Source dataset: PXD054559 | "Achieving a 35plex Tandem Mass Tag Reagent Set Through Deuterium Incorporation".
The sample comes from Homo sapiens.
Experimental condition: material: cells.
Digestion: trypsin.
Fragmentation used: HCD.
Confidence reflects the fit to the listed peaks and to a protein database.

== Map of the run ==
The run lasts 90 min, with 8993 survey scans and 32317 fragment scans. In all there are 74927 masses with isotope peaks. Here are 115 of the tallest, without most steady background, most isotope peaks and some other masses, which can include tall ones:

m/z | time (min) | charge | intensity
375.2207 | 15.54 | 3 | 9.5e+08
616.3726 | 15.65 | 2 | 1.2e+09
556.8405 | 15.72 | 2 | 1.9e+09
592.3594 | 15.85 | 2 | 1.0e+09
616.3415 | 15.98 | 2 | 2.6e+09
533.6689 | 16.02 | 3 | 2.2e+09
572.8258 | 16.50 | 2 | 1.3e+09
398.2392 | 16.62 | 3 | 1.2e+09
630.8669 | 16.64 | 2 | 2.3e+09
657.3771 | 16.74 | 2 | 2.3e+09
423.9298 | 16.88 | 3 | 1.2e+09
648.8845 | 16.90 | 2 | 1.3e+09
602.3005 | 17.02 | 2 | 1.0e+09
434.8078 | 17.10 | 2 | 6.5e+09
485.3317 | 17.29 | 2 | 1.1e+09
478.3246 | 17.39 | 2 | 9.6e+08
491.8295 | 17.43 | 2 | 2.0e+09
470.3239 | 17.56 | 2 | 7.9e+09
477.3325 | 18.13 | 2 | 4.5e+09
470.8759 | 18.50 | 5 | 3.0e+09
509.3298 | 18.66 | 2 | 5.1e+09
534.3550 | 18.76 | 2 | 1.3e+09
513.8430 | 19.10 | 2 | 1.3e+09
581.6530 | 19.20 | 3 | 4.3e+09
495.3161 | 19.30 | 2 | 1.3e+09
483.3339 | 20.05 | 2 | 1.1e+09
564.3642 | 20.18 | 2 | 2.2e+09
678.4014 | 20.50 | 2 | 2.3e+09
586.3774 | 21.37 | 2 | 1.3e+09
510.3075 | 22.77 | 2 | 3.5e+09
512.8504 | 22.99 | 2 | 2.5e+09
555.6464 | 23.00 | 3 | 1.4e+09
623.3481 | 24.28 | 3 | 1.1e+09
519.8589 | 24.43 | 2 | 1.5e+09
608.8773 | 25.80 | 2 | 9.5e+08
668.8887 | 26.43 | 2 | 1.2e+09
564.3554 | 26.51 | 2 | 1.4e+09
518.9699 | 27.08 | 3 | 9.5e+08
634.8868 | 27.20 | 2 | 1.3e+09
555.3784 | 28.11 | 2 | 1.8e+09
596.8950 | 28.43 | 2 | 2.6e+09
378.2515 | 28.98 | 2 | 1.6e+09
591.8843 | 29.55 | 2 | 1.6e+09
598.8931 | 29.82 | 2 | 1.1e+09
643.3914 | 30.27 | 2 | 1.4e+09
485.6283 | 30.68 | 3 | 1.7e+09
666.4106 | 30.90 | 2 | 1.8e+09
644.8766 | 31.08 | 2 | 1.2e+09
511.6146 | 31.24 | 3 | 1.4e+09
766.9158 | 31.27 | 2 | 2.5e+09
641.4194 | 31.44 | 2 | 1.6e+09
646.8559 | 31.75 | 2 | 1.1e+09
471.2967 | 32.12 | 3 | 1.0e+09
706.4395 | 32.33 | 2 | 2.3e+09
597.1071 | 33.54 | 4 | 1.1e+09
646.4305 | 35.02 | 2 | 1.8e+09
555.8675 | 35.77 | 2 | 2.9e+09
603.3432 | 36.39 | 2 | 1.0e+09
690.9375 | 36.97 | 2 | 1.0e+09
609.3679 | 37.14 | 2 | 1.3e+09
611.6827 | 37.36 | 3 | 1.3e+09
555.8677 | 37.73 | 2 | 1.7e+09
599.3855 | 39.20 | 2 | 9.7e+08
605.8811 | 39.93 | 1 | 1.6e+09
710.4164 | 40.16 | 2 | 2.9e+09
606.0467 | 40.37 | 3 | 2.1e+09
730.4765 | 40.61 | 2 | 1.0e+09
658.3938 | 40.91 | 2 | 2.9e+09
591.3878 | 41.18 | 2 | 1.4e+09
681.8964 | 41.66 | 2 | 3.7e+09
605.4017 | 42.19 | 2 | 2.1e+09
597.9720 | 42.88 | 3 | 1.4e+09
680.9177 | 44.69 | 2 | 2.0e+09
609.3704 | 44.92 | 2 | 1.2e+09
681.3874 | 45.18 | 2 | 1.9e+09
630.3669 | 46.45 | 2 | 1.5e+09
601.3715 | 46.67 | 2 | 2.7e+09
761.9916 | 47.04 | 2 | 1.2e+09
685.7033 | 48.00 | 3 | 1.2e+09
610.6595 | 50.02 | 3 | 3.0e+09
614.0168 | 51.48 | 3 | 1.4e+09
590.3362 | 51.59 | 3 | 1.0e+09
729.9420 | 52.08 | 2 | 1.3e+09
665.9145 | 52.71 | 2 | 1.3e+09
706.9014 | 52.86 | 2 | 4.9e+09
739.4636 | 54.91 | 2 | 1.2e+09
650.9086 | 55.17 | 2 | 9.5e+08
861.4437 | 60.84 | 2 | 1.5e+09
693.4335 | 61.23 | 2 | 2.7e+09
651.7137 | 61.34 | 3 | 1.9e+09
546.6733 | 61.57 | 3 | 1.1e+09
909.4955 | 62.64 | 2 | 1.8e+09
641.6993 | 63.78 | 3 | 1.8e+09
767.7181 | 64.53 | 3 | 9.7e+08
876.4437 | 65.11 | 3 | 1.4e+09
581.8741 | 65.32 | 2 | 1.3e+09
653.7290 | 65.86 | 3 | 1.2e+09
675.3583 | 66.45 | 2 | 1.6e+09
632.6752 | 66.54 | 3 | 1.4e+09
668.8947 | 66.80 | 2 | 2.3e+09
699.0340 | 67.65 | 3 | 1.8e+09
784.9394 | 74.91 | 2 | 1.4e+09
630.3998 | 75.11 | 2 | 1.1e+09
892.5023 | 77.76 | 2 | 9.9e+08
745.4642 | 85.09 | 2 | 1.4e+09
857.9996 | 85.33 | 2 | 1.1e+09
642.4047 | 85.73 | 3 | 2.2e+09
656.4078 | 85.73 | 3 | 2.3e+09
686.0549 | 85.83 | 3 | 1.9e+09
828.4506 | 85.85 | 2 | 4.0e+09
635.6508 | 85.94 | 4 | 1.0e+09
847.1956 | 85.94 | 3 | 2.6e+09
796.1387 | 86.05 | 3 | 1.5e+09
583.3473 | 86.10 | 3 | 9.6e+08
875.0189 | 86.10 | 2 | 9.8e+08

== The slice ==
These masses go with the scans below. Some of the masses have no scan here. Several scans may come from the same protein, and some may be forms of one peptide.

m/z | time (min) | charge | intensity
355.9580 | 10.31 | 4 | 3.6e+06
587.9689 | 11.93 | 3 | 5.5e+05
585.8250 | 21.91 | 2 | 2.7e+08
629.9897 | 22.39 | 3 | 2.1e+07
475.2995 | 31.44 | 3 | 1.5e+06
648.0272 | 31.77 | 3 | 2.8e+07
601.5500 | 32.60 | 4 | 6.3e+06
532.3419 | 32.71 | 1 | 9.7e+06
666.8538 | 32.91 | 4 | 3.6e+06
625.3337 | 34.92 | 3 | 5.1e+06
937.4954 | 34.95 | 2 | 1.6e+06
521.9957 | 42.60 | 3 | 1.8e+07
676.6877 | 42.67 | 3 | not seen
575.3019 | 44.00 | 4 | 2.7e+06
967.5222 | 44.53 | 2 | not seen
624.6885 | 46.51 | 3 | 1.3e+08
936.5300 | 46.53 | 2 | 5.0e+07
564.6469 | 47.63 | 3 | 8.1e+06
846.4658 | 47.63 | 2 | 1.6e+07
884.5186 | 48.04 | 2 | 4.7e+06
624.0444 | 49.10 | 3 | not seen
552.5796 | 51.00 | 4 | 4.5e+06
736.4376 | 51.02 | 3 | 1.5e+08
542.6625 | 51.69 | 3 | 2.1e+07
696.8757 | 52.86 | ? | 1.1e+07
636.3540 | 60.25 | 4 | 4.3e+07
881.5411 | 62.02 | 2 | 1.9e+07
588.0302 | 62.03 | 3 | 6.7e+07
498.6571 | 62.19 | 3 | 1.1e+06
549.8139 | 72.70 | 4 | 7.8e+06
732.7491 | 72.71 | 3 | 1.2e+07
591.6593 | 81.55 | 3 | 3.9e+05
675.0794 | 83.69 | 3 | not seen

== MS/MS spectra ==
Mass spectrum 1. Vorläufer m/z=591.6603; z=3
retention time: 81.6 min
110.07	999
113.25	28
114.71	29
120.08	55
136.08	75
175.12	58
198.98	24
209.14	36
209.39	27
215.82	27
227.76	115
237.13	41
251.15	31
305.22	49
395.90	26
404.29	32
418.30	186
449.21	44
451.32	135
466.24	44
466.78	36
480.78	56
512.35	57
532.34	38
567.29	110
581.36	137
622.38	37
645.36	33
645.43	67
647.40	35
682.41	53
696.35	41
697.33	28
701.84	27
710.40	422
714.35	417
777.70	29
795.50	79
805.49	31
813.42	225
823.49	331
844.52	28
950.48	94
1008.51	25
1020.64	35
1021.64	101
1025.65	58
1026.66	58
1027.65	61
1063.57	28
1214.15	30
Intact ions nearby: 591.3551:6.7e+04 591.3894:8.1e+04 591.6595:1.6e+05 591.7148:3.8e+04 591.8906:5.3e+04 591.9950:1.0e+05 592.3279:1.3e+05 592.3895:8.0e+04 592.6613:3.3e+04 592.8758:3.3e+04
Fragment ions: 175.12 [y1]; 466.24 [y4]; 567.29 [y5]; 714.35 [y6]; 813.42 [y7]; 950.48 [y8]; 1063.57 [y9]; 418.30 [b1]; 581.36 [b2]; 710.40 [b3]; 823.49 [b4]; 480.78 [b5²⁺]; 449.21 [y4-NH3]; 696.35 [y6-H2O]; 697.33 [y6-NH3]; 805.49 [b4-H2O]; 645.36 [b8-H2O²⁺]; 682.41 [a3]; 795.50 [a4]; 209.14 [internal HV-CO]; 237.13 [internal HV]; 251.15 [internal LH]; 110.07 [imm(H)]; 120.08 [imm(F)]; 136.08 [imm(Y)]; 305.22 [intact tag]
First choice: (+304.21)-LYELHVFTFGSR
Probability correct: 0.99

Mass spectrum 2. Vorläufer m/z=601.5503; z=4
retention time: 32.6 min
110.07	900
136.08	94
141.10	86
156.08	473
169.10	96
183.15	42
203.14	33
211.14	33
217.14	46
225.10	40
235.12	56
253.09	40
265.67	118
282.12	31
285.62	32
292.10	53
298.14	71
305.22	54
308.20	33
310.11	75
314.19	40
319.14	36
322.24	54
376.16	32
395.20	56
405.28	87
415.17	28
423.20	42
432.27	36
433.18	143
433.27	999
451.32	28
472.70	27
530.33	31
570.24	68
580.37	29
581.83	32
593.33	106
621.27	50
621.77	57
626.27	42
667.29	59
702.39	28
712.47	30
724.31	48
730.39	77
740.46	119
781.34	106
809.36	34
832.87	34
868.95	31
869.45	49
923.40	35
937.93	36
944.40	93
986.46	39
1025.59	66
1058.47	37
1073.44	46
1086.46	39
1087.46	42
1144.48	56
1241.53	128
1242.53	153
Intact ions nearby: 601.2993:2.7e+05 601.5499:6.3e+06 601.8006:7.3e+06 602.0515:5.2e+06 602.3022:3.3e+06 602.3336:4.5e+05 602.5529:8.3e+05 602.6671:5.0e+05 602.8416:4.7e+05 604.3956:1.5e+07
Fragment ions: 156.08 [y1]; 319.14 [y2]; 376.16 [y3]; 433.18 [y4]; 570.24 [y5]; 285.62 [y5²⁺]; 724.31 [y7]; 781.34 [y8]; 944.40 [y9]; 472.70 [y9²⁺]; 1073.44 [y10]; 1144.48 [y11]; 1241.53 [y12]; 621.27 [y12²⁺]; 433.27 [b1]; 530.33 [b2]; 740.46 [b4]; 1025.59 [b7]; 581.83 [b8²⁺]; 730.39 [b11²⁺]; 868.95 [b14²⁺]; 415.17 [y4-H2O]; 405.28 [a1]; 712.47 [a4]; 141.10 [internal PA-CO]; 169.10 [internal PA]; 183.15 [internal PL-CO]; 211.14 [internal PL]; 225.10 [internal DH-CO]; 235.12 [internal HP]; 253.09 [internal DH]; 298.14 [internal PAE]; 308.20 [internal PPL]; 310.11 [internal GDH]; 423.20 [internal LGDH]; 593.33 [internal PPLLGD]; 110.07 [imm(H)]; 136.08 [imm(Y)]; 305.22 [intact tag]; 621.77 [y12²⁺ isotope]; 869.45 [b14²⁺ isotope]; 1242.53 [y12 isotope]
First choice: (+304.21)-QPPLLGDHPAEYGGPHGGYH
Probability correct: 0.99

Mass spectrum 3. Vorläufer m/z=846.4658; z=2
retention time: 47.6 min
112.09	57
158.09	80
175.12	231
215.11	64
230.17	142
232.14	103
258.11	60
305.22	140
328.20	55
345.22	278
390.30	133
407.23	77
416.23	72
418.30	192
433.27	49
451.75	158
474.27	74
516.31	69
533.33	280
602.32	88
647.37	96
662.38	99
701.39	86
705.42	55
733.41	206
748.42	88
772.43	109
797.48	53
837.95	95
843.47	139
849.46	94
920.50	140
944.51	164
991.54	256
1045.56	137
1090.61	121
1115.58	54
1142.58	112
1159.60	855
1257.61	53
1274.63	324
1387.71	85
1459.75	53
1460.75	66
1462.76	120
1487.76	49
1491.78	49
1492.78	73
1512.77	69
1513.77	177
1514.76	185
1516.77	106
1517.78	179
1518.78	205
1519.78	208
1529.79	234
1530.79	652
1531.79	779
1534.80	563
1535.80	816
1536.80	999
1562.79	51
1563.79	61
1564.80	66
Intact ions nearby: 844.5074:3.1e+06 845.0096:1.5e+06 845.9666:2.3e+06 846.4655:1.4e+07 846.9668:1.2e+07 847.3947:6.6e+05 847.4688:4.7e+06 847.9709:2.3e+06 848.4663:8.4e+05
Fragment ions: 175.12 [y1]; 232.14 [y2]; 345.22 [y3]; 474.27 [y4]; 602.32 [y5]; 701.39 [y6]; 772.43 [y7]; 843.47 [y8]; 944.51 [y9]; 1045.56 [y10]; 1159.60 [y11]; 1274.63 [y12]; 418.30 [b1]; 533.33 [b2]; 647.37 [b3]; 748.42 [b4]; 849.46 [b5]; 920.50 [b6]; 991.54 [b7]; 1090.61 [b8]; 158.09 [y1-NH3]; 215.11 [y2-NH3]; 328.20 [y3-NH3]; 1142.58 [y11-NH3]; 1257.61 [y12-NH3]; 390.30 [a1]; 837.95 [precursor-NH3²⁺]; 112.09 [imm(R-NH3)]; 305.22 [intact tag]
First choice: (+304.21)-LDNTTAAVQELGR
Probability correct: 0.99

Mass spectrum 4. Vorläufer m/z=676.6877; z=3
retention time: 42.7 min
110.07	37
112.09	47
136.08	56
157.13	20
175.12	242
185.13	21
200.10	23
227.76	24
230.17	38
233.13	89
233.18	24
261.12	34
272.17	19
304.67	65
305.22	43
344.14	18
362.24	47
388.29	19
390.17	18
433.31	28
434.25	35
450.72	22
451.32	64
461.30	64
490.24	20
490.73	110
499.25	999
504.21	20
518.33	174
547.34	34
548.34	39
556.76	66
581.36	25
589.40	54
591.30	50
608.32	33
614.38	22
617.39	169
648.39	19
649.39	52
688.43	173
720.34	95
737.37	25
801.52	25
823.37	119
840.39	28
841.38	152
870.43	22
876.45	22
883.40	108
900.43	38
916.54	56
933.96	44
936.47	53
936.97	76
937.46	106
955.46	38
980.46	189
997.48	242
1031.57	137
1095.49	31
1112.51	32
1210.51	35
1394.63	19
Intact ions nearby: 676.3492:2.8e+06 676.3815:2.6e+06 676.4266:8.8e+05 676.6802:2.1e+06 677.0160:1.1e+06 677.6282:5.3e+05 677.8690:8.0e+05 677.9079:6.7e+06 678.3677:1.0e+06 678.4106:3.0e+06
Fragment ions: 175.12 [y1]; 608.32 [y4]; 304.67 [y4²⁺]; 737.37 [y5]; 900.43 [y6]; 450.72 [y6²⁺]; 997.48 [y7]; 499.25 [y7²⁺]; 1112.51 [y8]; 556.76 [y8²⁺]; 362.24 [b1]; 461.30 [b2]; 518.33 [b3]; 617.39 [b4]; 688.43 [b5]; 801.52 [b6]; 916.54 [b7]; 1031.57 [b8]; 591.30 [y4-NH3]; 720.34 [y5-NH3]; 883.40 [y6-NH3]; 980.46 [y7-NH3]; 490.24 [y7-H2O²⁺]; 490.73 [y7-NH3²⁺]; 1095.49 [y8-NH3]; 1210.51 [y9-NH3]; 1394.63 [y11-NH3]; 433.31 [a2]; 589.40 [a4]; 157.13 [internal AL-CO]; 185.13 [internal AL]; 233.13 [internal PY-CO]; 261.12 [internal PY]; 344.14 [internal LDD]; 390.17 [internal PYE]; 504.21 [internal PYEN]; 823.37 [internal PYENYR]; 112.09 [imm(R-NH3)]; 136.08 [imm(Y)]; 305.22 [intact tag]
First choice: (+304.21)-GVGVALDDPYENYRR
Probability correct: 0.99

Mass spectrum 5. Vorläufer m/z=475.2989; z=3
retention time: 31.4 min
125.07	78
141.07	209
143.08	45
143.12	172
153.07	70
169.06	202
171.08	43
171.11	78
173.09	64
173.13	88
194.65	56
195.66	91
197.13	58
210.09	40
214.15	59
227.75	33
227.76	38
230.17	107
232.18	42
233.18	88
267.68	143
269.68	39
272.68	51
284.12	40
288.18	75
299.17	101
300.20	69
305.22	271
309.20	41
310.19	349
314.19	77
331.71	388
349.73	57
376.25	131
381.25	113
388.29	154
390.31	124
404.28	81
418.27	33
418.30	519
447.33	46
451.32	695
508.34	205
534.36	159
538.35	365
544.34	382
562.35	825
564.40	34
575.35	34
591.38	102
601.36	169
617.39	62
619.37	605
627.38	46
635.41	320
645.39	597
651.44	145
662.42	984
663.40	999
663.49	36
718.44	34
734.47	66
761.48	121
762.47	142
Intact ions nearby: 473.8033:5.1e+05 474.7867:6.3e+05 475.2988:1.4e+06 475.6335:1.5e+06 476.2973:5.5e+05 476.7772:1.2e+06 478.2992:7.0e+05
Fragment ions: 451.32 [y1]; 508.34 [y2]; 591.38 [y3]; 662.42 [y4]; 331.71 [y4²⁺]; 761.48 [y5]; 381.25 [y5²⁺]; 418.30 [b1]; 562.35 [b3]; 663.40 [b4]; 762.47 [b5]; 544.34 [b3-H2O]; 645.39 [b4-H2O]; 390.31 [a1]; 447.33 [a2]; 534.36 [a3]; 635.41 [a4]; 734.47 [a5]; 141.07 [internal T(-18.01)G]; 143.12 [internal VA-CO]; 171.11 [internal VA]; 305.22 [intact tag]
First choice: (+304.21)-LGSTVAT(-18.01)GK(+304.21)
Probability correct: 0.90

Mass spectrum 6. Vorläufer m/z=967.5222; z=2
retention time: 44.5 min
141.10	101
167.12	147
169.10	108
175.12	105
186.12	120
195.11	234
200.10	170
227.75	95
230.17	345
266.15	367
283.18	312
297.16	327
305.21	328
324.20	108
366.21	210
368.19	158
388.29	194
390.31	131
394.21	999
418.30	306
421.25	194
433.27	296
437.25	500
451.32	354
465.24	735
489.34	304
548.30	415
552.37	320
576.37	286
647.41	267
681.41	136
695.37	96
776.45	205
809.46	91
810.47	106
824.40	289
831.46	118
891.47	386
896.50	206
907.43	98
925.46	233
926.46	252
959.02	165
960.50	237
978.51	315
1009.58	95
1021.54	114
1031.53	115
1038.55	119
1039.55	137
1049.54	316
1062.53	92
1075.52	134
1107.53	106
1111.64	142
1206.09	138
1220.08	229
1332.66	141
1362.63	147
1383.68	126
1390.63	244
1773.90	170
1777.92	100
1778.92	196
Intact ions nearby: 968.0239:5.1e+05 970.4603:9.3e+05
Fragment ions: 451.32 [y1]; 552.37 [y2]; 681.41 [y3]; 809.46 [y4]; 896.50 [y5]; 1009.58 [y6]; 433.27 [b1]; 548.30 [b2]; 695.37 [b3]; 824.40 [b4]; 925.46 [b5]; 1038.55 [b6]; 907.43 [b5-H2O]; 959.02 [precursor-NH3²⁺]; 305.21 [intact tag]; 926.46 [b5 isotope]; 1039.55 [b6 isotope]
First choice: (+304.21)-QDFETLSQETK(+304.21)
Probability correct: 0.99

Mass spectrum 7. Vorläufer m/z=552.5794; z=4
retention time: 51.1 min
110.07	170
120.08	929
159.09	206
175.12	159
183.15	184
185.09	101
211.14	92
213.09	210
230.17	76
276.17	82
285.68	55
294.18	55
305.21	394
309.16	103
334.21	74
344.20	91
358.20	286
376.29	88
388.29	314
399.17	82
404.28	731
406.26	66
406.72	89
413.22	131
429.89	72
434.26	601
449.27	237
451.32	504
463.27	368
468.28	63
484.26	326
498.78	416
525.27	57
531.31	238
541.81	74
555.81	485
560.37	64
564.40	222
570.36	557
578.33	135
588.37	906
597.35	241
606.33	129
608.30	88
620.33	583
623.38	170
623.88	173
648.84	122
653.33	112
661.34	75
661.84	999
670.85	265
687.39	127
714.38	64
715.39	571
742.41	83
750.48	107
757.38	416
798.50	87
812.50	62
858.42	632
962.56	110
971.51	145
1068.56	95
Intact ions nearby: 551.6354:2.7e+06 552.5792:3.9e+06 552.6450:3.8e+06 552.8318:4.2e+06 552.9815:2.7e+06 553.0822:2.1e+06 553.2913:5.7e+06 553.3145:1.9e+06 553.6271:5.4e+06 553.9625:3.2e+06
Fragment ions: 451.32 [y1]; 564.40 [y2]; 750.48 [y3]; 962.56 [y5]; 434.26 [b1]; 531.31 [b2]; 742.41 [b4]; 623.38 [b6²⁺]; 406.26 [a1]; 159.09 [imm(W)]; 305.21 [intact tag]; 623.88 [b6²⁺ isotope]
First choice: (+304.21)-EPPNAK(+304.21)PDWLK(+304.21)
Probability correct: 0.90

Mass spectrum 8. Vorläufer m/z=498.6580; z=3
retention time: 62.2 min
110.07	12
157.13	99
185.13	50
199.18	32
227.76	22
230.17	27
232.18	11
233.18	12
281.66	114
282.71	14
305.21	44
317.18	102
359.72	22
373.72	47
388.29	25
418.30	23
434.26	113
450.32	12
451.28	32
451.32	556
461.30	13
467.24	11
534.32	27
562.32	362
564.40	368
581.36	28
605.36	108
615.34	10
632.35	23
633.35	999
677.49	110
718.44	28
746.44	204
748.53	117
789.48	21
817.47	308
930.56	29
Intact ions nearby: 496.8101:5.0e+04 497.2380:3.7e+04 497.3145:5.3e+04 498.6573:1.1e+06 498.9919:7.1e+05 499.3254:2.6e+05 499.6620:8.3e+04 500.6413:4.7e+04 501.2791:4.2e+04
Fragment ions: 451.32 [y1]; 564.40 [y2]; 282.71 [y2²⁺]; 677.49 [y3]; 748.53 [y4]; 434.26 [b1]; 562.32 [b2]; 633.35 [b3]; 746.44 [b4]; 817.47 [b5]; 930.56 [b6]; 615.34 [b3-H2O]; 534.32 [a2]; 605.36 [a3]; 718.44 [a4]; 789.48 [a5]; 157.13 [internal AI-CO]; 185.13 [internal AI]; 305.21 [intact tag]
First choice: (+304.21)-EQAIALLK(+304.21)
Probability correct: 0.99

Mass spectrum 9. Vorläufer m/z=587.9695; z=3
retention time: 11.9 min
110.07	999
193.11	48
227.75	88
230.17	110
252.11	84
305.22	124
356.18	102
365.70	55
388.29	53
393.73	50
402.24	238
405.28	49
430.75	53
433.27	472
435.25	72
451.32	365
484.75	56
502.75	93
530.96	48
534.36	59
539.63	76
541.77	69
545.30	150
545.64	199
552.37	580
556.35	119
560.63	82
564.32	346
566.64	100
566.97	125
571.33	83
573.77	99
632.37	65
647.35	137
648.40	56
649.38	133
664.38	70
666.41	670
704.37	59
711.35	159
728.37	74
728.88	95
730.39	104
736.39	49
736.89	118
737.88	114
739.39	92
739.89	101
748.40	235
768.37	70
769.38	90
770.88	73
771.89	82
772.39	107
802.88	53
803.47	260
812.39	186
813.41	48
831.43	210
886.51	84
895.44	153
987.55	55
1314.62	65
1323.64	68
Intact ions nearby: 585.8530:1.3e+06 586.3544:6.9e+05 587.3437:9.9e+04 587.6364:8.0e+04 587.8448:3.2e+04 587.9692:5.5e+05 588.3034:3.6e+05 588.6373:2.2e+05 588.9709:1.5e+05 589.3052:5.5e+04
Fragment ions: 451.32 [y1]; 552.37 [y2]; 666.41 [y3]; 803.47 [y4]; 402.24 [y4²⁺]; 433.27 [b1]; 564.32 [b2]; 711.35 [b3]; 812.39 [b4]; 534.36 [y2-H2O]; 648.40 [y3-H2O]; 649.38 [y3-NH3]; 393.73 [y4-NH3²⁺]; 886.51 [y5-CH4SO]; 987.55 [y6-CH4SO]; 647.35 [b3-CH4SO]; 748.40 [b4-CH4SO]; 895.44 [b5-CH4SO]; 405.28 [a1]; 566.64 [precursor-CH4SO³⁺]; 252.11 [internal HN]; 110.07 [imm(H)]; 305.22 [intact tag]; 566.97 [precursor-CH4SO³⁺ isotope]
First choice: (+304.21)-QMM(+15.99)TM(+15.99)HNTK(+304.21)
Probability correct: 0.98

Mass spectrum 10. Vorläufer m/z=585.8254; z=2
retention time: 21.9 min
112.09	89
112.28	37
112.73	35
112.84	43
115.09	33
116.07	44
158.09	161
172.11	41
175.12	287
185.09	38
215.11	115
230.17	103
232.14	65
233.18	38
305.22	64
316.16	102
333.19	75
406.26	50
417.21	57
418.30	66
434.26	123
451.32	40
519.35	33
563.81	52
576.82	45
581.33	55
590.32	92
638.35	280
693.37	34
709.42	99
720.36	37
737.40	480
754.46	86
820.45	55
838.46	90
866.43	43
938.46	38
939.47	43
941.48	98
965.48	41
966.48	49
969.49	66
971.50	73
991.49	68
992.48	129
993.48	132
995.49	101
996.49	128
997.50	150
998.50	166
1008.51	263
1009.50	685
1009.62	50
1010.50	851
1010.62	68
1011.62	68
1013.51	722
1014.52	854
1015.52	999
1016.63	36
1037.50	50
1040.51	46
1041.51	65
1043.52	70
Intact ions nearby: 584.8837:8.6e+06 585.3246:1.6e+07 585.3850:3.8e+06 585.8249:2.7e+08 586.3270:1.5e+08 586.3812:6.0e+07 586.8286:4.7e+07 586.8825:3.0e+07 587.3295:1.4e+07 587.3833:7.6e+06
Fragment ions: 175.12 [y1]; 232.14 [y2]; 333.19 [y3]; 590.32 [y6]; 737.40 [y7]; 434.26 [b1]; 581.33 [b2]; 638.35 [b3]; 838.46 [b5]; 158.09 [y1-NH3]; 215.11 [y2-NH3]; 316.16 [y3-NH3]; 417.21 [y4-NH3]; 720.36 [y7-NH3]; 820.45 [b5-H2O]; 406.26 [a1]; 576.82 [precursor-H2O²⁺]; 112.09 [imm(R-NH3)]; 305.22 [intact tag]
First choice: (+304.21)-EFGVTTGR
Probability correct: 0.99

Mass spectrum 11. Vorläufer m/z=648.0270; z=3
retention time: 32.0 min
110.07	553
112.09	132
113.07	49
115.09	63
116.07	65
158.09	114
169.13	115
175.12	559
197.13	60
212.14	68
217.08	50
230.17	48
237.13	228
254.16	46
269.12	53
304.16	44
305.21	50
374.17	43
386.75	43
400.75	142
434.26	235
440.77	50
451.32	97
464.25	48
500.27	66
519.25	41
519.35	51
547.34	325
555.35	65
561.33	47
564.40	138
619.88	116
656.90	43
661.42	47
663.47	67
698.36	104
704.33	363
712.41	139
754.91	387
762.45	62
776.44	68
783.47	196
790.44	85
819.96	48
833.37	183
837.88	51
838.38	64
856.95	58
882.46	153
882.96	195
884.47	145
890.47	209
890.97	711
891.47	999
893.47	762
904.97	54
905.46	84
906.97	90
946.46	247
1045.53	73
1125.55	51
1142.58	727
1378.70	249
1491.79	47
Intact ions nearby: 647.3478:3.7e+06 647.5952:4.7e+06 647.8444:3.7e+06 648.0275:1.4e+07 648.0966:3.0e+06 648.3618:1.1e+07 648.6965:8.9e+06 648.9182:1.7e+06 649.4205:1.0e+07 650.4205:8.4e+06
Fragment ions: 175.12 [y1]; 304.16 [y2]; 519.25 [y4]; 704.33 [y6]; 833.37 [y7]; 946.46 [y8]; 1045.53 [y9]; 1142.58 [y10]; 754.91 [y13²⁺]; 434.26 [b1]; 547.34 [b2]; 400.75 [b4²⁺]; 555.35 [b7²⁺]; 619.88 [b8²⁺]; 712.41 [b10²⁺]; 776.44 [b11²⁺]; 819.96 [b12²⁺]; 158.09 [y1-NH3]; 374.17 [y3-NH3]; 1125.55 [y10-NH3]; 1378.70 [y12-NH3]; 1491.79 [y13-NH3]; 783.47 [b4-NH3]; 440.77 [b5-NH3²⁺]; 519.35 [a2]; 169.13 [internal PV-CO]; 197.13 [internal PV]; 217.08 [internal SE]; 254.16 [internal PR]; 112.09 [imm(R-NH3)]; 305.21 [intact tag]
First choice: (+304.21)-ELPRPVLEGQQSER
Probability correct: 0.99

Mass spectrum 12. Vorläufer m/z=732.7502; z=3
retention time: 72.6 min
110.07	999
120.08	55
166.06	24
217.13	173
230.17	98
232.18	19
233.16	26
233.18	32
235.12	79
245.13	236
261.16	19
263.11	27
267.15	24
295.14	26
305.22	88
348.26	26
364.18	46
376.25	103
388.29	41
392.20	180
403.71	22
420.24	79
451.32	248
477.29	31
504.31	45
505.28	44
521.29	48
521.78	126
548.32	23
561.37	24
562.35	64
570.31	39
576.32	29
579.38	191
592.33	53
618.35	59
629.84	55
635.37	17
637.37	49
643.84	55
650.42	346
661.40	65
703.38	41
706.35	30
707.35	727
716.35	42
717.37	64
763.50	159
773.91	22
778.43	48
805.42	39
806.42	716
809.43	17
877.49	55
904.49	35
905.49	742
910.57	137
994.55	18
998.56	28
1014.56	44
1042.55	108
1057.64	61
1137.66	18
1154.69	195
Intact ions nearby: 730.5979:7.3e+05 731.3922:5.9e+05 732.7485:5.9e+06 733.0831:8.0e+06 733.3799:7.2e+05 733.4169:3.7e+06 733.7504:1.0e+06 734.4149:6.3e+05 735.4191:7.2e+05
Fragment ions: 451.32 [y1]; 579.38 [y2]; 650.42 [y3]; 763.50 [y4]; 910.57 [y5]; 1057.64 [y6]; 1154.69 [y7]; 420.24 [b1]; 521.29 [b2]; 592.33 [b3]; 707.35 [b4]; 806.42 [b5]; 905.49 [b6]; 1042.55 [b7]; 521.78 [b7²⁺]; 570.31 [b8²⁺]; 643.84 [b9²⁺]; 717.37 [b10²⁺]; 773.91 [b11²⁺]; 809.43 [b12²⁺]; 561.37 [y2-H2O]; 562.35 [y2-NH3]; 1137.66 [y7-NH3]; 778.43 [a5]; 877.49 [a6]; 1014.56 [a7]; 217.13 [internal PF-CO]; 233.16 [internal FL-CO]; 235.12 [internal HP]; 245.13 [internal PF]; 261.16 [internal FL]; 267.15 [internal FF-CO]; 295.14 [internal FF]; 392.20 [internal PFF]; 505.28 [internal PFFL]; 576.32 [internal PFFLA]; 110.07 [imm(H)]; 120.08 [imm(F)]; 305.22 [intact tag]
First choice: (+304.21)-DTADVVHPFFLAQK(+304.21)
Probability correct: 0.99

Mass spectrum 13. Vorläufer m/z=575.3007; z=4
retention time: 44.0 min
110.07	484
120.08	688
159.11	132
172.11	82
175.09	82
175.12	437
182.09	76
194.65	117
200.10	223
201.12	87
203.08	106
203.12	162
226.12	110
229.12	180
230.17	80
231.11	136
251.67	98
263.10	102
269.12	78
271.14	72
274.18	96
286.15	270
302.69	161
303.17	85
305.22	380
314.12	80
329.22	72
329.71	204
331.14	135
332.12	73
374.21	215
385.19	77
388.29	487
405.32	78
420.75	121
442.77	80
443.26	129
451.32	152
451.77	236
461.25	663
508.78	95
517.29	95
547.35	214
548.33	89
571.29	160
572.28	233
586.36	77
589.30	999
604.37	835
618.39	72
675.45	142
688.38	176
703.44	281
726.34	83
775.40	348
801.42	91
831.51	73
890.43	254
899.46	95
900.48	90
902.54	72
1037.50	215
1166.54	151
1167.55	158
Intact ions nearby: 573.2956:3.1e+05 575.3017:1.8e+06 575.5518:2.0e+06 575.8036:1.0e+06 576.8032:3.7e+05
Fragment ions: 175.12 [y1]; 303.17 [y2]; 374.21 [y3]; 461.25 [y4]; 589.30 [y5]; 688.38 [y6]; 775.40 [y7]; 890.43 [y8]; 1037.50 [y9]; 1166.54 [y10]; 547.35 [b2]; 274.18 [b2²⁺]; 604.37 [b3]; 302.69 [b3²⁺]; 703.44 [b4]; 831.51 [b5]; 902.54 [b6]; 451.77 [b6²⁺]; 517.29 [b7²⁺]; 286.15 [y2-NH3]; 571.29 [y5-H2O]; 572.28 [y5-NH3]; 586.36 [b3-H2O]; 442.77 [b6-H2O²⁺]; 443.26 [b6-NH3²⁺]; 508.78 [b7-NH3²⁺]; 405.32 [a1]; 675.45 [a4]; 172.11 [internal QA-CO]; 175.09 [internal AM-CO]; 200.10 [internal QA]; 201.12 [internal VE-CO]; 203.08 [internal AM]; 203.12 [internal MV-CO]; 229.12 [internal VE]; 231.11 [internal MV]; 263.10 [internal FD]; 271.14 [internal NGV]; 331.14 [internal QAM]; 120.08 [imm(F)]; 305.22 [intact tag]; 1167.55 [y10 isotope]
First choice: K(+304.21)NGVQAMVEFDSVQSAQR
Probability correct: 0.98

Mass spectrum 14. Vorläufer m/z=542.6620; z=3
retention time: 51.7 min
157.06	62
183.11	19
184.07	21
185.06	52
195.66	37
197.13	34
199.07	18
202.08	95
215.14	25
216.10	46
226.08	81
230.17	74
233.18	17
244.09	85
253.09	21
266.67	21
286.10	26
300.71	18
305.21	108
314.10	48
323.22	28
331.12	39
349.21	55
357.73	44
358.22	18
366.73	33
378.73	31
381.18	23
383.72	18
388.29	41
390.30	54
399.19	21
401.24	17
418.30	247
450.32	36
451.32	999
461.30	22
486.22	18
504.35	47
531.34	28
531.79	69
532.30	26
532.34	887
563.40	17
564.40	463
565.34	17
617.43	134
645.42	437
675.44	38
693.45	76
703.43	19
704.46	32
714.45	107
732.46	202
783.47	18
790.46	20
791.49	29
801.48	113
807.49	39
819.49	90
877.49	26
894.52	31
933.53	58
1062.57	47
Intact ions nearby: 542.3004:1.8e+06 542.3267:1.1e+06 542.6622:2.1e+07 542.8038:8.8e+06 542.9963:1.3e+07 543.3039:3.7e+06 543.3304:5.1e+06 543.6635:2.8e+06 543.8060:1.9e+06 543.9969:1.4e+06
Fragment ions: 451.32 [y1]; 564.40 [y2]; 693.45 [y3]; 807.49 [y4]; 894.52 [y5]; 418.30 [b1]; 532.34 [b2]; 645.42 [b3]; 732.46 [b4]; 819.49 [b5]; 933.53 [b6]; 1062.57 [b7]; 675.44 [y3-H2O]; 790.46 [y4-NH3]; 877.49 [y5-NH3]; 714.45 [b4-H2O]; 801.48 [b5-H2O]; 390.30 [a1]; 504.35 [a2]; 617.43 [a3]; 704.46 [a4]; 791.49 [a5]; 184.07 [internal SN-H2O]; 202.08 [internal SN]; 216.10 [internal NE-CO]; 226.08 [internal NE-H2O]; 244.09 [internal NE]; 331.12 [internal SNE]; 305.21 [intact tag]
First choice: (+304.21)-LNLSSNELK(+304.21)
Probability correct: 0.99

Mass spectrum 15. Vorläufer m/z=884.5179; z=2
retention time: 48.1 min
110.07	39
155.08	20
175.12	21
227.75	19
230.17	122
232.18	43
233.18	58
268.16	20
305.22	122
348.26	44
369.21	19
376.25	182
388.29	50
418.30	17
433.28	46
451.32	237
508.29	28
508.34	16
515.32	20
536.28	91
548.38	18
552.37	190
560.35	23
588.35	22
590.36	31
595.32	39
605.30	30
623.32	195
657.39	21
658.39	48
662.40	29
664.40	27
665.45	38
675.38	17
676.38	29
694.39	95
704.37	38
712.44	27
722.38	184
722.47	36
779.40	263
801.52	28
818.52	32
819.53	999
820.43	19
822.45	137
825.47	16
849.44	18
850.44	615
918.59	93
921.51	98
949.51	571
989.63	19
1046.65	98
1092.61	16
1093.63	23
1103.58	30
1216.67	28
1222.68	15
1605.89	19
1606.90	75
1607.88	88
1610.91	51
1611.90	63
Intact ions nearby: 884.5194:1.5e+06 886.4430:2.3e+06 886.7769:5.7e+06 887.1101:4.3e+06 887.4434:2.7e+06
Fragment ions: 451.32 [y1]; 552.37 [y2]; 665.45 [y3]; 722.47 [y4]; 819.53 [y5]; 918.59 [y6]; 989.63 [y7]; 1046.65 [y8]; 376.25 [b1]; 536.28 [b2]; 623.32 [b3]; 722.38 [b4]; 779.40 [b5]; 850.44 [b6]; 949.51 [b7]; 1103.58 [b9]; 1216.67 [b10]; 801.52 [y5-H2O]; 515.32 [y8-NH3²⁺]; 605.30 [b3-H2O]; 704.37 [b4-H2O]; 348.26 [a1]; 508.29 [a2]; 595.32 [a3]; 694.39 [a4]; 822.45 [a6]; 921.51 [a7]; 155.08 [internal PG]; 268.16 [internal AVP]; 369.21 [internal PGIT]; 305.22 [intact tag]
First choice: (+304.21)-AC(+57.02)SVGAVPGITK(+304.21)
Probability correct: 0.99

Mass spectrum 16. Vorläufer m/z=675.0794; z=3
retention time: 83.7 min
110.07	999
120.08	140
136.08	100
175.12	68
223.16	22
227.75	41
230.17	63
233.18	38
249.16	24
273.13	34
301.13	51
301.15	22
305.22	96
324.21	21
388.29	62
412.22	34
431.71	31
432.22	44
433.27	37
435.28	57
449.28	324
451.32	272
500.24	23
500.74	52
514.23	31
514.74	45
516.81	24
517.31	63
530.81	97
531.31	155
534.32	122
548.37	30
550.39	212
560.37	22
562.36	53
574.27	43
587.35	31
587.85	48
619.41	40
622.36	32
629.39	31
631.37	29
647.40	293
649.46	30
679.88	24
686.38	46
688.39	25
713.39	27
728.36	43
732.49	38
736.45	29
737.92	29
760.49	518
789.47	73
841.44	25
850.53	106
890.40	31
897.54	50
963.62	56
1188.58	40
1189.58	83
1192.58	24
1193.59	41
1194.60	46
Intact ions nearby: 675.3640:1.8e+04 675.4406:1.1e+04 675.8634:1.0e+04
Fragment ions: 451.32 [y1]; 550.39 [y2]; 649.46 [y3]; 850.53 [y5]; 963.62 [y6]; 433.27 [b1]; 534.32 [b2]; 647.40 [b3]; 760.49 [b4]; 897.54 [b5]; 449.28 [b5²⁺]; 530.81 [b6²⁺]; 587.35 [b7²⁺]; 736.45 [y10-H2O²⁺]; 629.39 [b3-H2O]; 619.41 [a3]; 732.49 [a4]; 273.13 [internal HY-CO]; 301.13 [internal HY]; 301.15 [internal SNV]; 110.07 [imm(H)]; 136.08 [imm(Y)]; 305.22 [intact tag]
First choice: (+304.21)-QTLLHYISNVVK(+304.21)
Probability correct: 0.99

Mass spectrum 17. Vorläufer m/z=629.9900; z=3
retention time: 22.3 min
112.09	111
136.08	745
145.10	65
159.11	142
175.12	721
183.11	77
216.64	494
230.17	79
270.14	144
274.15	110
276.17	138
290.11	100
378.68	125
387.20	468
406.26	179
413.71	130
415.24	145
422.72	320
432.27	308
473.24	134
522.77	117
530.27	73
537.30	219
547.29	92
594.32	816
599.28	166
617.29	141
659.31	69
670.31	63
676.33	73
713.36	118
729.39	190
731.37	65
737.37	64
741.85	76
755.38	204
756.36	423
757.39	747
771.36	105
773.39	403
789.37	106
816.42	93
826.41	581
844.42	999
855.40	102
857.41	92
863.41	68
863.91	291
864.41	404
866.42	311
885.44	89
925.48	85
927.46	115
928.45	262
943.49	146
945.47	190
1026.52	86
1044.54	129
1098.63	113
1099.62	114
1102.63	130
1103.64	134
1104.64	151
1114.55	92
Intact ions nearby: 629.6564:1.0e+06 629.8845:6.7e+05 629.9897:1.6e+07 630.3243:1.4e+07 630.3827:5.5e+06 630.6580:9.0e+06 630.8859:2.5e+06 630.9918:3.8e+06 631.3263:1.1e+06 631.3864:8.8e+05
Fragment ions: 175.12 [y1]; 432.27 [y3]; 216.64 [y3²⁺]; 547.29 [y4]; 274.15 [y4²⁺]; 676.33 [y5]; 773.39 [y6]; 387.20 [y6²⁺]; 422.72 [y7²⁺]; 945.47 [y8]; 473.24 [y8²⁺]; 522.77 [y9²⁺]; 741.85 [y13²⁺]; 406.26 [b1]; 537.30 [b2]; 594.32 [b3]; 757.39 [b4]; 844.42 [b5]; 943.49 [b6]; 1044.54 [b7]; 415.24 [y3-NH3]; 530.27 [y4-NH3]; 659.31 [y5-NH3]; 755.38 [y6-H2O]; 756.36 [y6-NH3]; 378.68 [y6-NH3²⁺]; 413.71 [y7-H2O²⁺]; 927.46 [y8-H2O]; 928.45 [y8-NH3]; 1114.55 [y10-NH3]; 826.41 [b5-H2O]; 925.48 [b6-H2O]; 1026.52 [b7-H2O]; 729.39 [a4]; 816.42 [a5]; 270.14 [internal TAP]; 599.28 [internal PEDTR]; 112.09 [imm(R-NH3)]; 136.08 [imm(Y)]
First choice: (+304.21)-TMGYSVTAPEDTRR
Probability correct: 0.99

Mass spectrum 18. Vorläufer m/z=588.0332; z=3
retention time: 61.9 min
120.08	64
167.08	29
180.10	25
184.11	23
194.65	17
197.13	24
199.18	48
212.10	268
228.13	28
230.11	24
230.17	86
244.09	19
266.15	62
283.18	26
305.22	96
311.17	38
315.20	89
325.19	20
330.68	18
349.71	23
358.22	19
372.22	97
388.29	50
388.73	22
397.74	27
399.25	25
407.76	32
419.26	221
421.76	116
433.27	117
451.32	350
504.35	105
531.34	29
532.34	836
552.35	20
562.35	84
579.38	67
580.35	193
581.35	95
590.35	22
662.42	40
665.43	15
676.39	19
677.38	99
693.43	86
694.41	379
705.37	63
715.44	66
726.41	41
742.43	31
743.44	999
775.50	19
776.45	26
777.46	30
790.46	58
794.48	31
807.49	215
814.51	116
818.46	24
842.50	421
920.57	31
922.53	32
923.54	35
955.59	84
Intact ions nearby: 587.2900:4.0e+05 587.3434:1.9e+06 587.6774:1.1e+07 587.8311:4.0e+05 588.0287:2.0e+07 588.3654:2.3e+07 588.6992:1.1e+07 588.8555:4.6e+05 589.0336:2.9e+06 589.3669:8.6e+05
Fragment ions: 451.32 [y1]; 694.41 [y3]; 807.49 [y4]; 920.57 [y5]; 419.26 [b1]; 532.34 [b2]; 743.44 [b4]; 842.50 [b5]; 955.59 [b6]; 562.35 [y2-H2O]; 676.39 [y3-H2O]; 677.38 [y3-NH3]; 790.46 [y4-NH3]; 726.41 [b4-NH3]; 504.35 [a2]; 715.44 [a4]; 814.51 [a5]; 184.11 [internal PN-CO]; 212.10 [internal PN]; 228.13 [internal IN]; 244.09 [internal NE]; 311.17 [internal PNV]; 325.19 [internal LPN]; 305.22 [intact tag]
First choice: (+304.21)-NLPNVIINEK(+304.21)
Probability correct: 0.90

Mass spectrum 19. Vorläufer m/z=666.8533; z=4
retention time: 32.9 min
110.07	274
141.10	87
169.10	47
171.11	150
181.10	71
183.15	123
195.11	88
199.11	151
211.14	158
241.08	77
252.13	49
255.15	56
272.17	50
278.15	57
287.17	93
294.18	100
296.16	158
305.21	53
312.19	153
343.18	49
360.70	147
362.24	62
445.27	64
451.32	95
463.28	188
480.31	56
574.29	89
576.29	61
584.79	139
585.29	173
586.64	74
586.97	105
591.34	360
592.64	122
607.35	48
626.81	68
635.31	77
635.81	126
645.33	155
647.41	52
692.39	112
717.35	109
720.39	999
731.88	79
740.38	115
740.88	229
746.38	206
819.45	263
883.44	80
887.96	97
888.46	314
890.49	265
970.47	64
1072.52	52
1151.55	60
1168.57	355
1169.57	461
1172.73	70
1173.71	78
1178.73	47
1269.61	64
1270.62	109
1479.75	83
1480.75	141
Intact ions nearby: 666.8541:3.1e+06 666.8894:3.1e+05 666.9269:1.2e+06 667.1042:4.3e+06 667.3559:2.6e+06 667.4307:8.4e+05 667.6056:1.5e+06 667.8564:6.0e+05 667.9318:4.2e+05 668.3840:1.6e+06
Fragment ions: 272.17 [y2]; 574.29 [y5]; 645.33 [y6]; 746.38 [y7]; 883.44 [y8]; 970.47 [y9]; 1168.57 [y11]; 584.79 [y11²⁺]; 1269.61 [y12]; 635.31 [y12²⁺]; 1479.75 [y14]; 740.38 [y14²⁺]; 887.96 [y17²⁺]; 362.24 [b1]; 463.28 [b2]; 591.34 [b3]; 720.39 [b4]; 819.45 [b5]; 890.49 [b6]; 255.15 [y2-NH3]; 445.27 [b2-H2O]; 141.10 [internal AP-CO]; 169.10 [internal AP]; 171.11 [internal VA]; 181.10 [internal PT-H2O]; 183.15 [internal PL-CO]; 195.11 [internal PP]; 199.11 [internal PT]; 211.14 [internal PL]; 278.15 [internal PPT-H2O]; 294.18 [internal TPL-H2O]; 296.16 [internal PPT]; 312.19 [internal TPL]; 607.35 [internal PPTPLT]; 110.07 [imm(H)]; 305.21 [intact tag]; 585.29 [y11²⁺ isotope]; 1169.57 [y11 isotope]; 1480.75 [y14 isotope]
First choice: (+304.21)-GTQEVAPPTPLTPTSHTANTSPR
Probability correct: 0.99

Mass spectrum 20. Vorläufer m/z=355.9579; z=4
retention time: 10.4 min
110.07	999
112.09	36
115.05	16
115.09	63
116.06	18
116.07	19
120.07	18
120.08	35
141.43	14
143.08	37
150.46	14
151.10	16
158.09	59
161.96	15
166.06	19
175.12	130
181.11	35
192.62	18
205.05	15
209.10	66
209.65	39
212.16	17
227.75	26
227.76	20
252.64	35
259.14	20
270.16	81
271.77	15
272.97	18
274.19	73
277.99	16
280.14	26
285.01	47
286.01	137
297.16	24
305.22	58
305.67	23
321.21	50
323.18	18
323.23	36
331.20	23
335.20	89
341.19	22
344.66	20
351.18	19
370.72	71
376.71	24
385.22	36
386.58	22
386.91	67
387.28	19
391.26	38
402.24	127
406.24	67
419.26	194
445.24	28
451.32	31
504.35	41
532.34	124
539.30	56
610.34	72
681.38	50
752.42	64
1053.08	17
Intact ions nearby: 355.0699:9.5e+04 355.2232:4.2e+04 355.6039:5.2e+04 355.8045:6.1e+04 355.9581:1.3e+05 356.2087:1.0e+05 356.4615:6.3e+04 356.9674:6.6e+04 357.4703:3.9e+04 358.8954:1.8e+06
Fragment ions: 175.12 [y1]; 274.19 [y2]; 402.24 [y3]; 539.30 [y4]; 270.16 [y4²⁺]; 610.34 [y5]; 305.67 [y5²⁺]; 681.38 [y6]; 341.19 [y6²⁺]; 752.42 [y7]; 376.71 [y7²⁺]; 445.24 [y8²⁺]; 297.16 [y8³⁺]; 419.26 [b1]; 532.34 [b2]; 335.20 [b3²⁺]; 370.72 [b4²⁺]; 406.24 [b5²⁺]; 158.09 [y1-NH3]; 385.22 [y3-NH3]; 391.26 [a1]; 504.35 [a2]; 115.09 [internal AA-CO]; 143.08 [internal AA]; 181.11 [internal HA-CO]; 209.10 [internal HA]; 280.14 [internal HAA]; 351.18 [internal HAAA]; 110.07 [imm(H)]; 112.09 [imm(R-NH3)]; 305.22 [intact tag]
First choice: (+304.21)-NIHAAAHQVR
Probability correct: 0.99

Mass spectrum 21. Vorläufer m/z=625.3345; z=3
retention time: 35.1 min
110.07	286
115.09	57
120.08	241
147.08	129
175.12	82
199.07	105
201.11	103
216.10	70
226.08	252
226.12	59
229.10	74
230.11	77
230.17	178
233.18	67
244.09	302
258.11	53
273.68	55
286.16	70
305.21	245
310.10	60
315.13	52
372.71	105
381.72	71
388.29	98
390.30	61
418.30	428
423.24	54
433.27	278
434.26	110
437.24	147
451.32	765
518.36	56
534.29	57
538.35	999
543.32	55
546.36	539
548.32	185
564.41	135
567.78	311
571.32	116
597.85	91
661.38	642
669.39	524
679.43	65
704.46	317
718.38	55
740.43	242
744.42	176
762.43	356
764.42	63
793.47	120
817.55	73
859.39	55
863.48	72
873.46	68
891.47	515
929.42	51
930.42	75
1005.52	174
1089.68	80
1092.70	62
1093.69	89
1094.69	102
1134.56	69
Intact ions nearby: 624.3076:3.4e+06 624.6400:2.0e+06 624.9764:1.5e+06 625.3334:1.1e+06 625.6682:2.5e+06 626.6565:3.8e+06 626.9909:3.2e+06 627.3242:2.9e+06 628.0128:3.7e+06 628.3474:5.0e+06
Fragment ions: 451.32 [y1]; 538.35 [y2]; 669.39 [y3]; 740.43 [y4]; 418.30 [b1]; 546.36 [b2]; 661.38 [b3]; 762.43 [b4]; 891.47 [b5]; 1005.52 [b6]; 1134.56 [b7]; 744.42 [b4-H2O]; 873.46 [b5-H2O]; 390.30 [a1]; 518.36 [a2]; 863.48 [a5]; 216.10 [internal QD-CO]; 244.09 [internal QD]; 315.13 [internal NEA]; 305.21 [intact tag]
First choice: (+304.21)-LQDTENEAMSK(+304.21)
Probability correct: 0.99

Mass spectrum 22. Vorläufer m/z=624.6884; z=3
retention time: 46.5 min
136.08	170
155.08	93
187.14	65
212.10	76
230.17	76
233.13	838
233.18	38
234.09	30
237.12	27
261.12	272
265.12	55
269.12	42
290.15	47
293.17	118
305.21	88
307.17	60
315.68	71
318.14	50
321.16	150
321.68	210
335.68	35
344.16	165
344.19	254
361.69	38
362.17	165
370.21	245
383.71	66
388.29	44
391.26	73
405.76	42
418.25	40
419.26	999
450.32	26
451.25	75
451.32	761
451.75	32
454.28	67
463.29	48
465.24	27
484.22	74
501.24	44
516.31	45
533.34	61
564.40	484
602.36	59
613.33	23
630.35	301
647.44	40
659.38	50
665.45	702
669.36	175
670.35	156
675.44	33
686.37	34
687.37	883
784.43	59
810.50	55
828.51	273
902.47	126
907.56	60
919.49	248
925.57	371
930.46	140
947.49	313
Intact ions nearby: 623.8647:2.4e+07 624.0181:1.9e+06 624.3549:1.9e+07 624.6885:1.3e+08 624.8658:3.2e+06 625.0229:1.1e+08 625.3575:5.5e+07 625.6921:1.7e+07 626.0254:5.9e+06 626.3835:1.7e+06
Fragment ions: 451.32 [y1]; 564.40 [y2]; 665.45 [y3]; 828.51 [y4]; 925.57 [y5]; 463.29 [y5²⁺]; 419.26 [b1]; 516.31 [b2]; 630.35 [b3]; 687.37 [b4]; 784.43 [b5]; 947.49 [b6]; 647.44 [y3-H2O]; 810.50 [y4-H2O]; 405.76 [y4-H2O²⁺]; 907.56 [y5-H2O]; 454.28 [y5-H2O²⁺]; 613.33 [b3-NH3]; 669.36 [b4-H2O]; 670.35 [b4-NH3]; 930.46 [b6-NH3]; 391.26 [a1]; 602.36 [a3]; 659.38 [a4]; 919.49 [a6]; 155.08 [internal GP]; 212.10 [internal PN]; 233.13 [internal PY-CO]; 237.12 [internal YT-CO]; 261.12 [internal PY]; 265.12 [internal YT]; 269.12 [internal PNG]; 318.14 [internal GPY]; 344.16 [internal PYT-H2O]; 362.17 [internal PYT]; 136.08 [imm(Y)]; 305.21 [intact tag]
First choice: (+304.21)-NPNGPYPYTLK(+304.21)
Probability correct: 0.99

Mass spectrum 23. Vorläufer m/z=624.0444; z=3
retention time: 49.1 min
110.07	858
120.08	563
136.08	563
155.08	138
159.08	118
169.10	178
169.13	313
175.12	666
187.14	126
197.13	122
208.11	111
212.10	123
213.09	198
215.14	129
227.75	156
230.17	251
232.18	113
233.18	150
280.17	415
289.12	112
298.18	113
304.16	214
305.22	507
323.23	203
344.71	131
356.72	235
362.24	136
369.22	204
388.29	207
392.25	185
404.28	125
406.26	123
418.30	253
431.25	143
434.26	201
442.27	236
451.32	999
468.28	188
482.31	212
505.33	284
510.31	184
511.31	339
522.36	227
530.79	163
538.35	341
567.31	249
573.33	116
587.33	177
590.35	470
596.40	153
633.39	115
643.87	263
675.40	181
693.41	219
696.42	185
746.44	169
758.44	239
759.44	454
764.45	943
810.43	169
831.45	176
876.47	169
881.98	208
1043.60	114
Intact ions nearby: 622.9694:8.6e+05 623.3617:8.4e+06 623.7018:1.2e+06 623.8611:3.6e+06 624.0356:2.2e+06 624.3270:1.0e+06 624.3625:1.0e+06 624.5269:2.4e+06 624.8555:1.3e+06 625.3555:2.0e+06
Fragment ions: 451.32 [y1]; 538.35 [y2]; 696.42 [y4]; 404.28 [b1]; 693.41 [b4]; 764.45 [b5]; 675.40 [b4-H2O]; 746.44 [b5-H2O]; 1043.60 [b8-H2O]; 280.17 [internal PVT-H2O]; 298.18 [internal PVT]; 305.22 [intact tag]
First choice: (+304.21)-VSTTAPVTLASSK(+304.21)
Probability correct: 0.85

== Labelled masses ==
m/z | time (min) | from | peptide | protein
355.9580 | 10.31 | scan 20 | (+304.21)-NIHAAAHQVR | UTP14A
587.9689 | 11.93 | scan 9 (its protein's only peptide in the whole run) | (+304.21)-QMM(+15.99)TM(+15.99)HNTK(+304.21) | MT-ATP6 (rests on one peptide)
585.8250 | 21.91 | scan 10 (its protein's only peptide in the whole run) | (+304.21)-EFGVTTGR | ADSS2 (rests on one peptide)
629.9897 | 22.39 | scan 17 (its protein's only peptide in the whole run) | (+304.21)-TMGYSVTAPEDTRR | PMM2 (rests on one peptide)
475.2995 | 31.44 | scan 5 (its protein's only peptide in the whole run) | (+304.21)-LGSTVAT(-18.01)GK(+304.21) | UTP4 (rests on one peptide)
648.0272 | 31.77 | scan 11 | (+304.21)-ELPRPVLEGQQSER | UTP14A (or a close relative)
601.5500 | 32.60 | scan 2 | (+304.21)-QPPLLGDHPAEYGGPHGGYH | HNRNPL
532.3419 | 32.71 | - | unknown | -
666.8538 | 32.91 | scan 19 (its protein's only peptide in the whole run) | (+304.21)-GTQEVAPPTPLTPTSHTANTSPR | CSNK1D (rests on one peptide)
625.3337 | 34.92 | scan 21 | (+304.21)-LQDTENEAMSK(+304.21) | FMNL2
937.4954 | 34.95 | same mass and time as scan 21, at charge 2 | (+304.21)-LQDTENEAMSK(+304.21) | FMNL2
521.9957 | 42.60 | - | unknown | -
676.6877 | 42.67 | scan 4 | (+304.21)-GVGVALDDPYENYRR | CHERP
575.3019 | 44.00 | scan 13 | K(+304.21)NGVQAMVEFDSVQSAQR | HNRNPL
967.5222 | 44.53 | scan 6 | (+304.21)-QDFETLSQETK(+304.21) | EEA1
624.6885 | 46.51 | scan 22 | (+304.21)-NPNGPYPYTLK(+304.21) | HNRNPL
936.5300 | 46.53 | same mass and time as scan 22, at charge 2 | (+304.21)-NPNGPYPYTLK(+304.21) | HNRNPL
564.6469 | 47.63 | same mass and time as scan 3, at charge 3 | (+304.21)-LDNTTAAVQELGR | EEA1
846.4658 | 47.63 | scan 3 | (+304.21)-LDNTTAAVQELGR | EEA1
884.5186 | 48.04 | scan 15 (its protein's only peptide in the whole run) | (+304.21)-AC(+57.02)SVGAVPGITK(+304.21) | GNL3L (rests on one peptide)
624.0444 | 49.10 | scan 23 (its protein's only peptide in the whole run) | (+304.21)-VSTTAPVTLASSK(+304.21) | JMJD1C (rests on one peptide)
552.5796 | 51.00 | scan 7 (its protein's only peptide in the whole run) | (+304.21)-EPPNAK(+304.21)PDWLK(+304.21) | NDUFC1 (rests on one peptide)
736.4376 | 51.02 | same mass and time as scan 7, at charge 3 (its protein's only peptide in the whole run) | (+304.21)-EPPNAK(+304.21)PDWLK(+304.21) | NDUFC1 (rests on one peptide)
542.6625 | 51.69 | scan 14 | (+304.21)-LNLSSNELK(+304.21) | LRRC40
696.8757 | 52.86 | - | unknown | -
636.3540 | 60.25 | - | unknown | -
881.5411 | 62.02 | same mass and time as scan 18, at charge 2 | (+304.21)-NLPNVIINEK(+304.21) | UTP14A
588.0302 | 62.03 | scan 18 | (+304.21)-NLPNVIINEK(+304.21) | UTP14A
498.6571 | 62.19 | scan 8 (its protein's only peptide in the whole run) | (+304.21)-EQAIALLK(+304.21) | TNS1 (rests on one peptide)
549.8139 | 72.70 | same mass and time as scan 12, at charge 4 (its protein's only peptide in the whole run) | (+304.21)-DTADVVHPFFLAQK(+304.21) | HAUS2 (rests on one peptide)
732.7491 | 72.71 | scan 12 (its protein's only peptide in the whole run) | (+304.21)-DTADVVHPFFLAQK(+304.21) | HAUS2 (rests on one peptide)
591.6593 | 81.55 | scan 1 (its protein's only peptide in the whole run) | (+304.21)-LYELHVFTFGSR | CTDP1 (rests on one peptide)
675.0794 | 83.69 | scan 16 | (+304.21)-QTLLHYISNVVK(+304.21) | FMNL2

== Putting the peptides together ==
- Scans 2, 13 and 22: 3 peptides of Heterogeneous nuclear ribonucleoprotein L (HNRNPL, P14866). These scans cover residues 229-246, 306-325 and 569-579 of its 589 residues.
- Scans 3 and 6: 2 peptides of Early endosome antigen 1 (EEA1, Q15075). These scans cover residues 814-824 and 1320-1332 of its 1411 residues.
- Scans 11, 18 and 20: 3 peptides of U3 small nucleolar RNA-associated protein 14 homolog A (UTP14A, Q9BVJ6). These scans cover residues 527-540, 663-672 and 674-683 of its 771 residues. 1 of the peptides could also come from a close relative.
- Scans 16 and 21: 2 peptides of Formin-like protein 2 (FMNL2, Q96PY5). These scans cover residues 409-419 and 861-872 of its 1086 residues.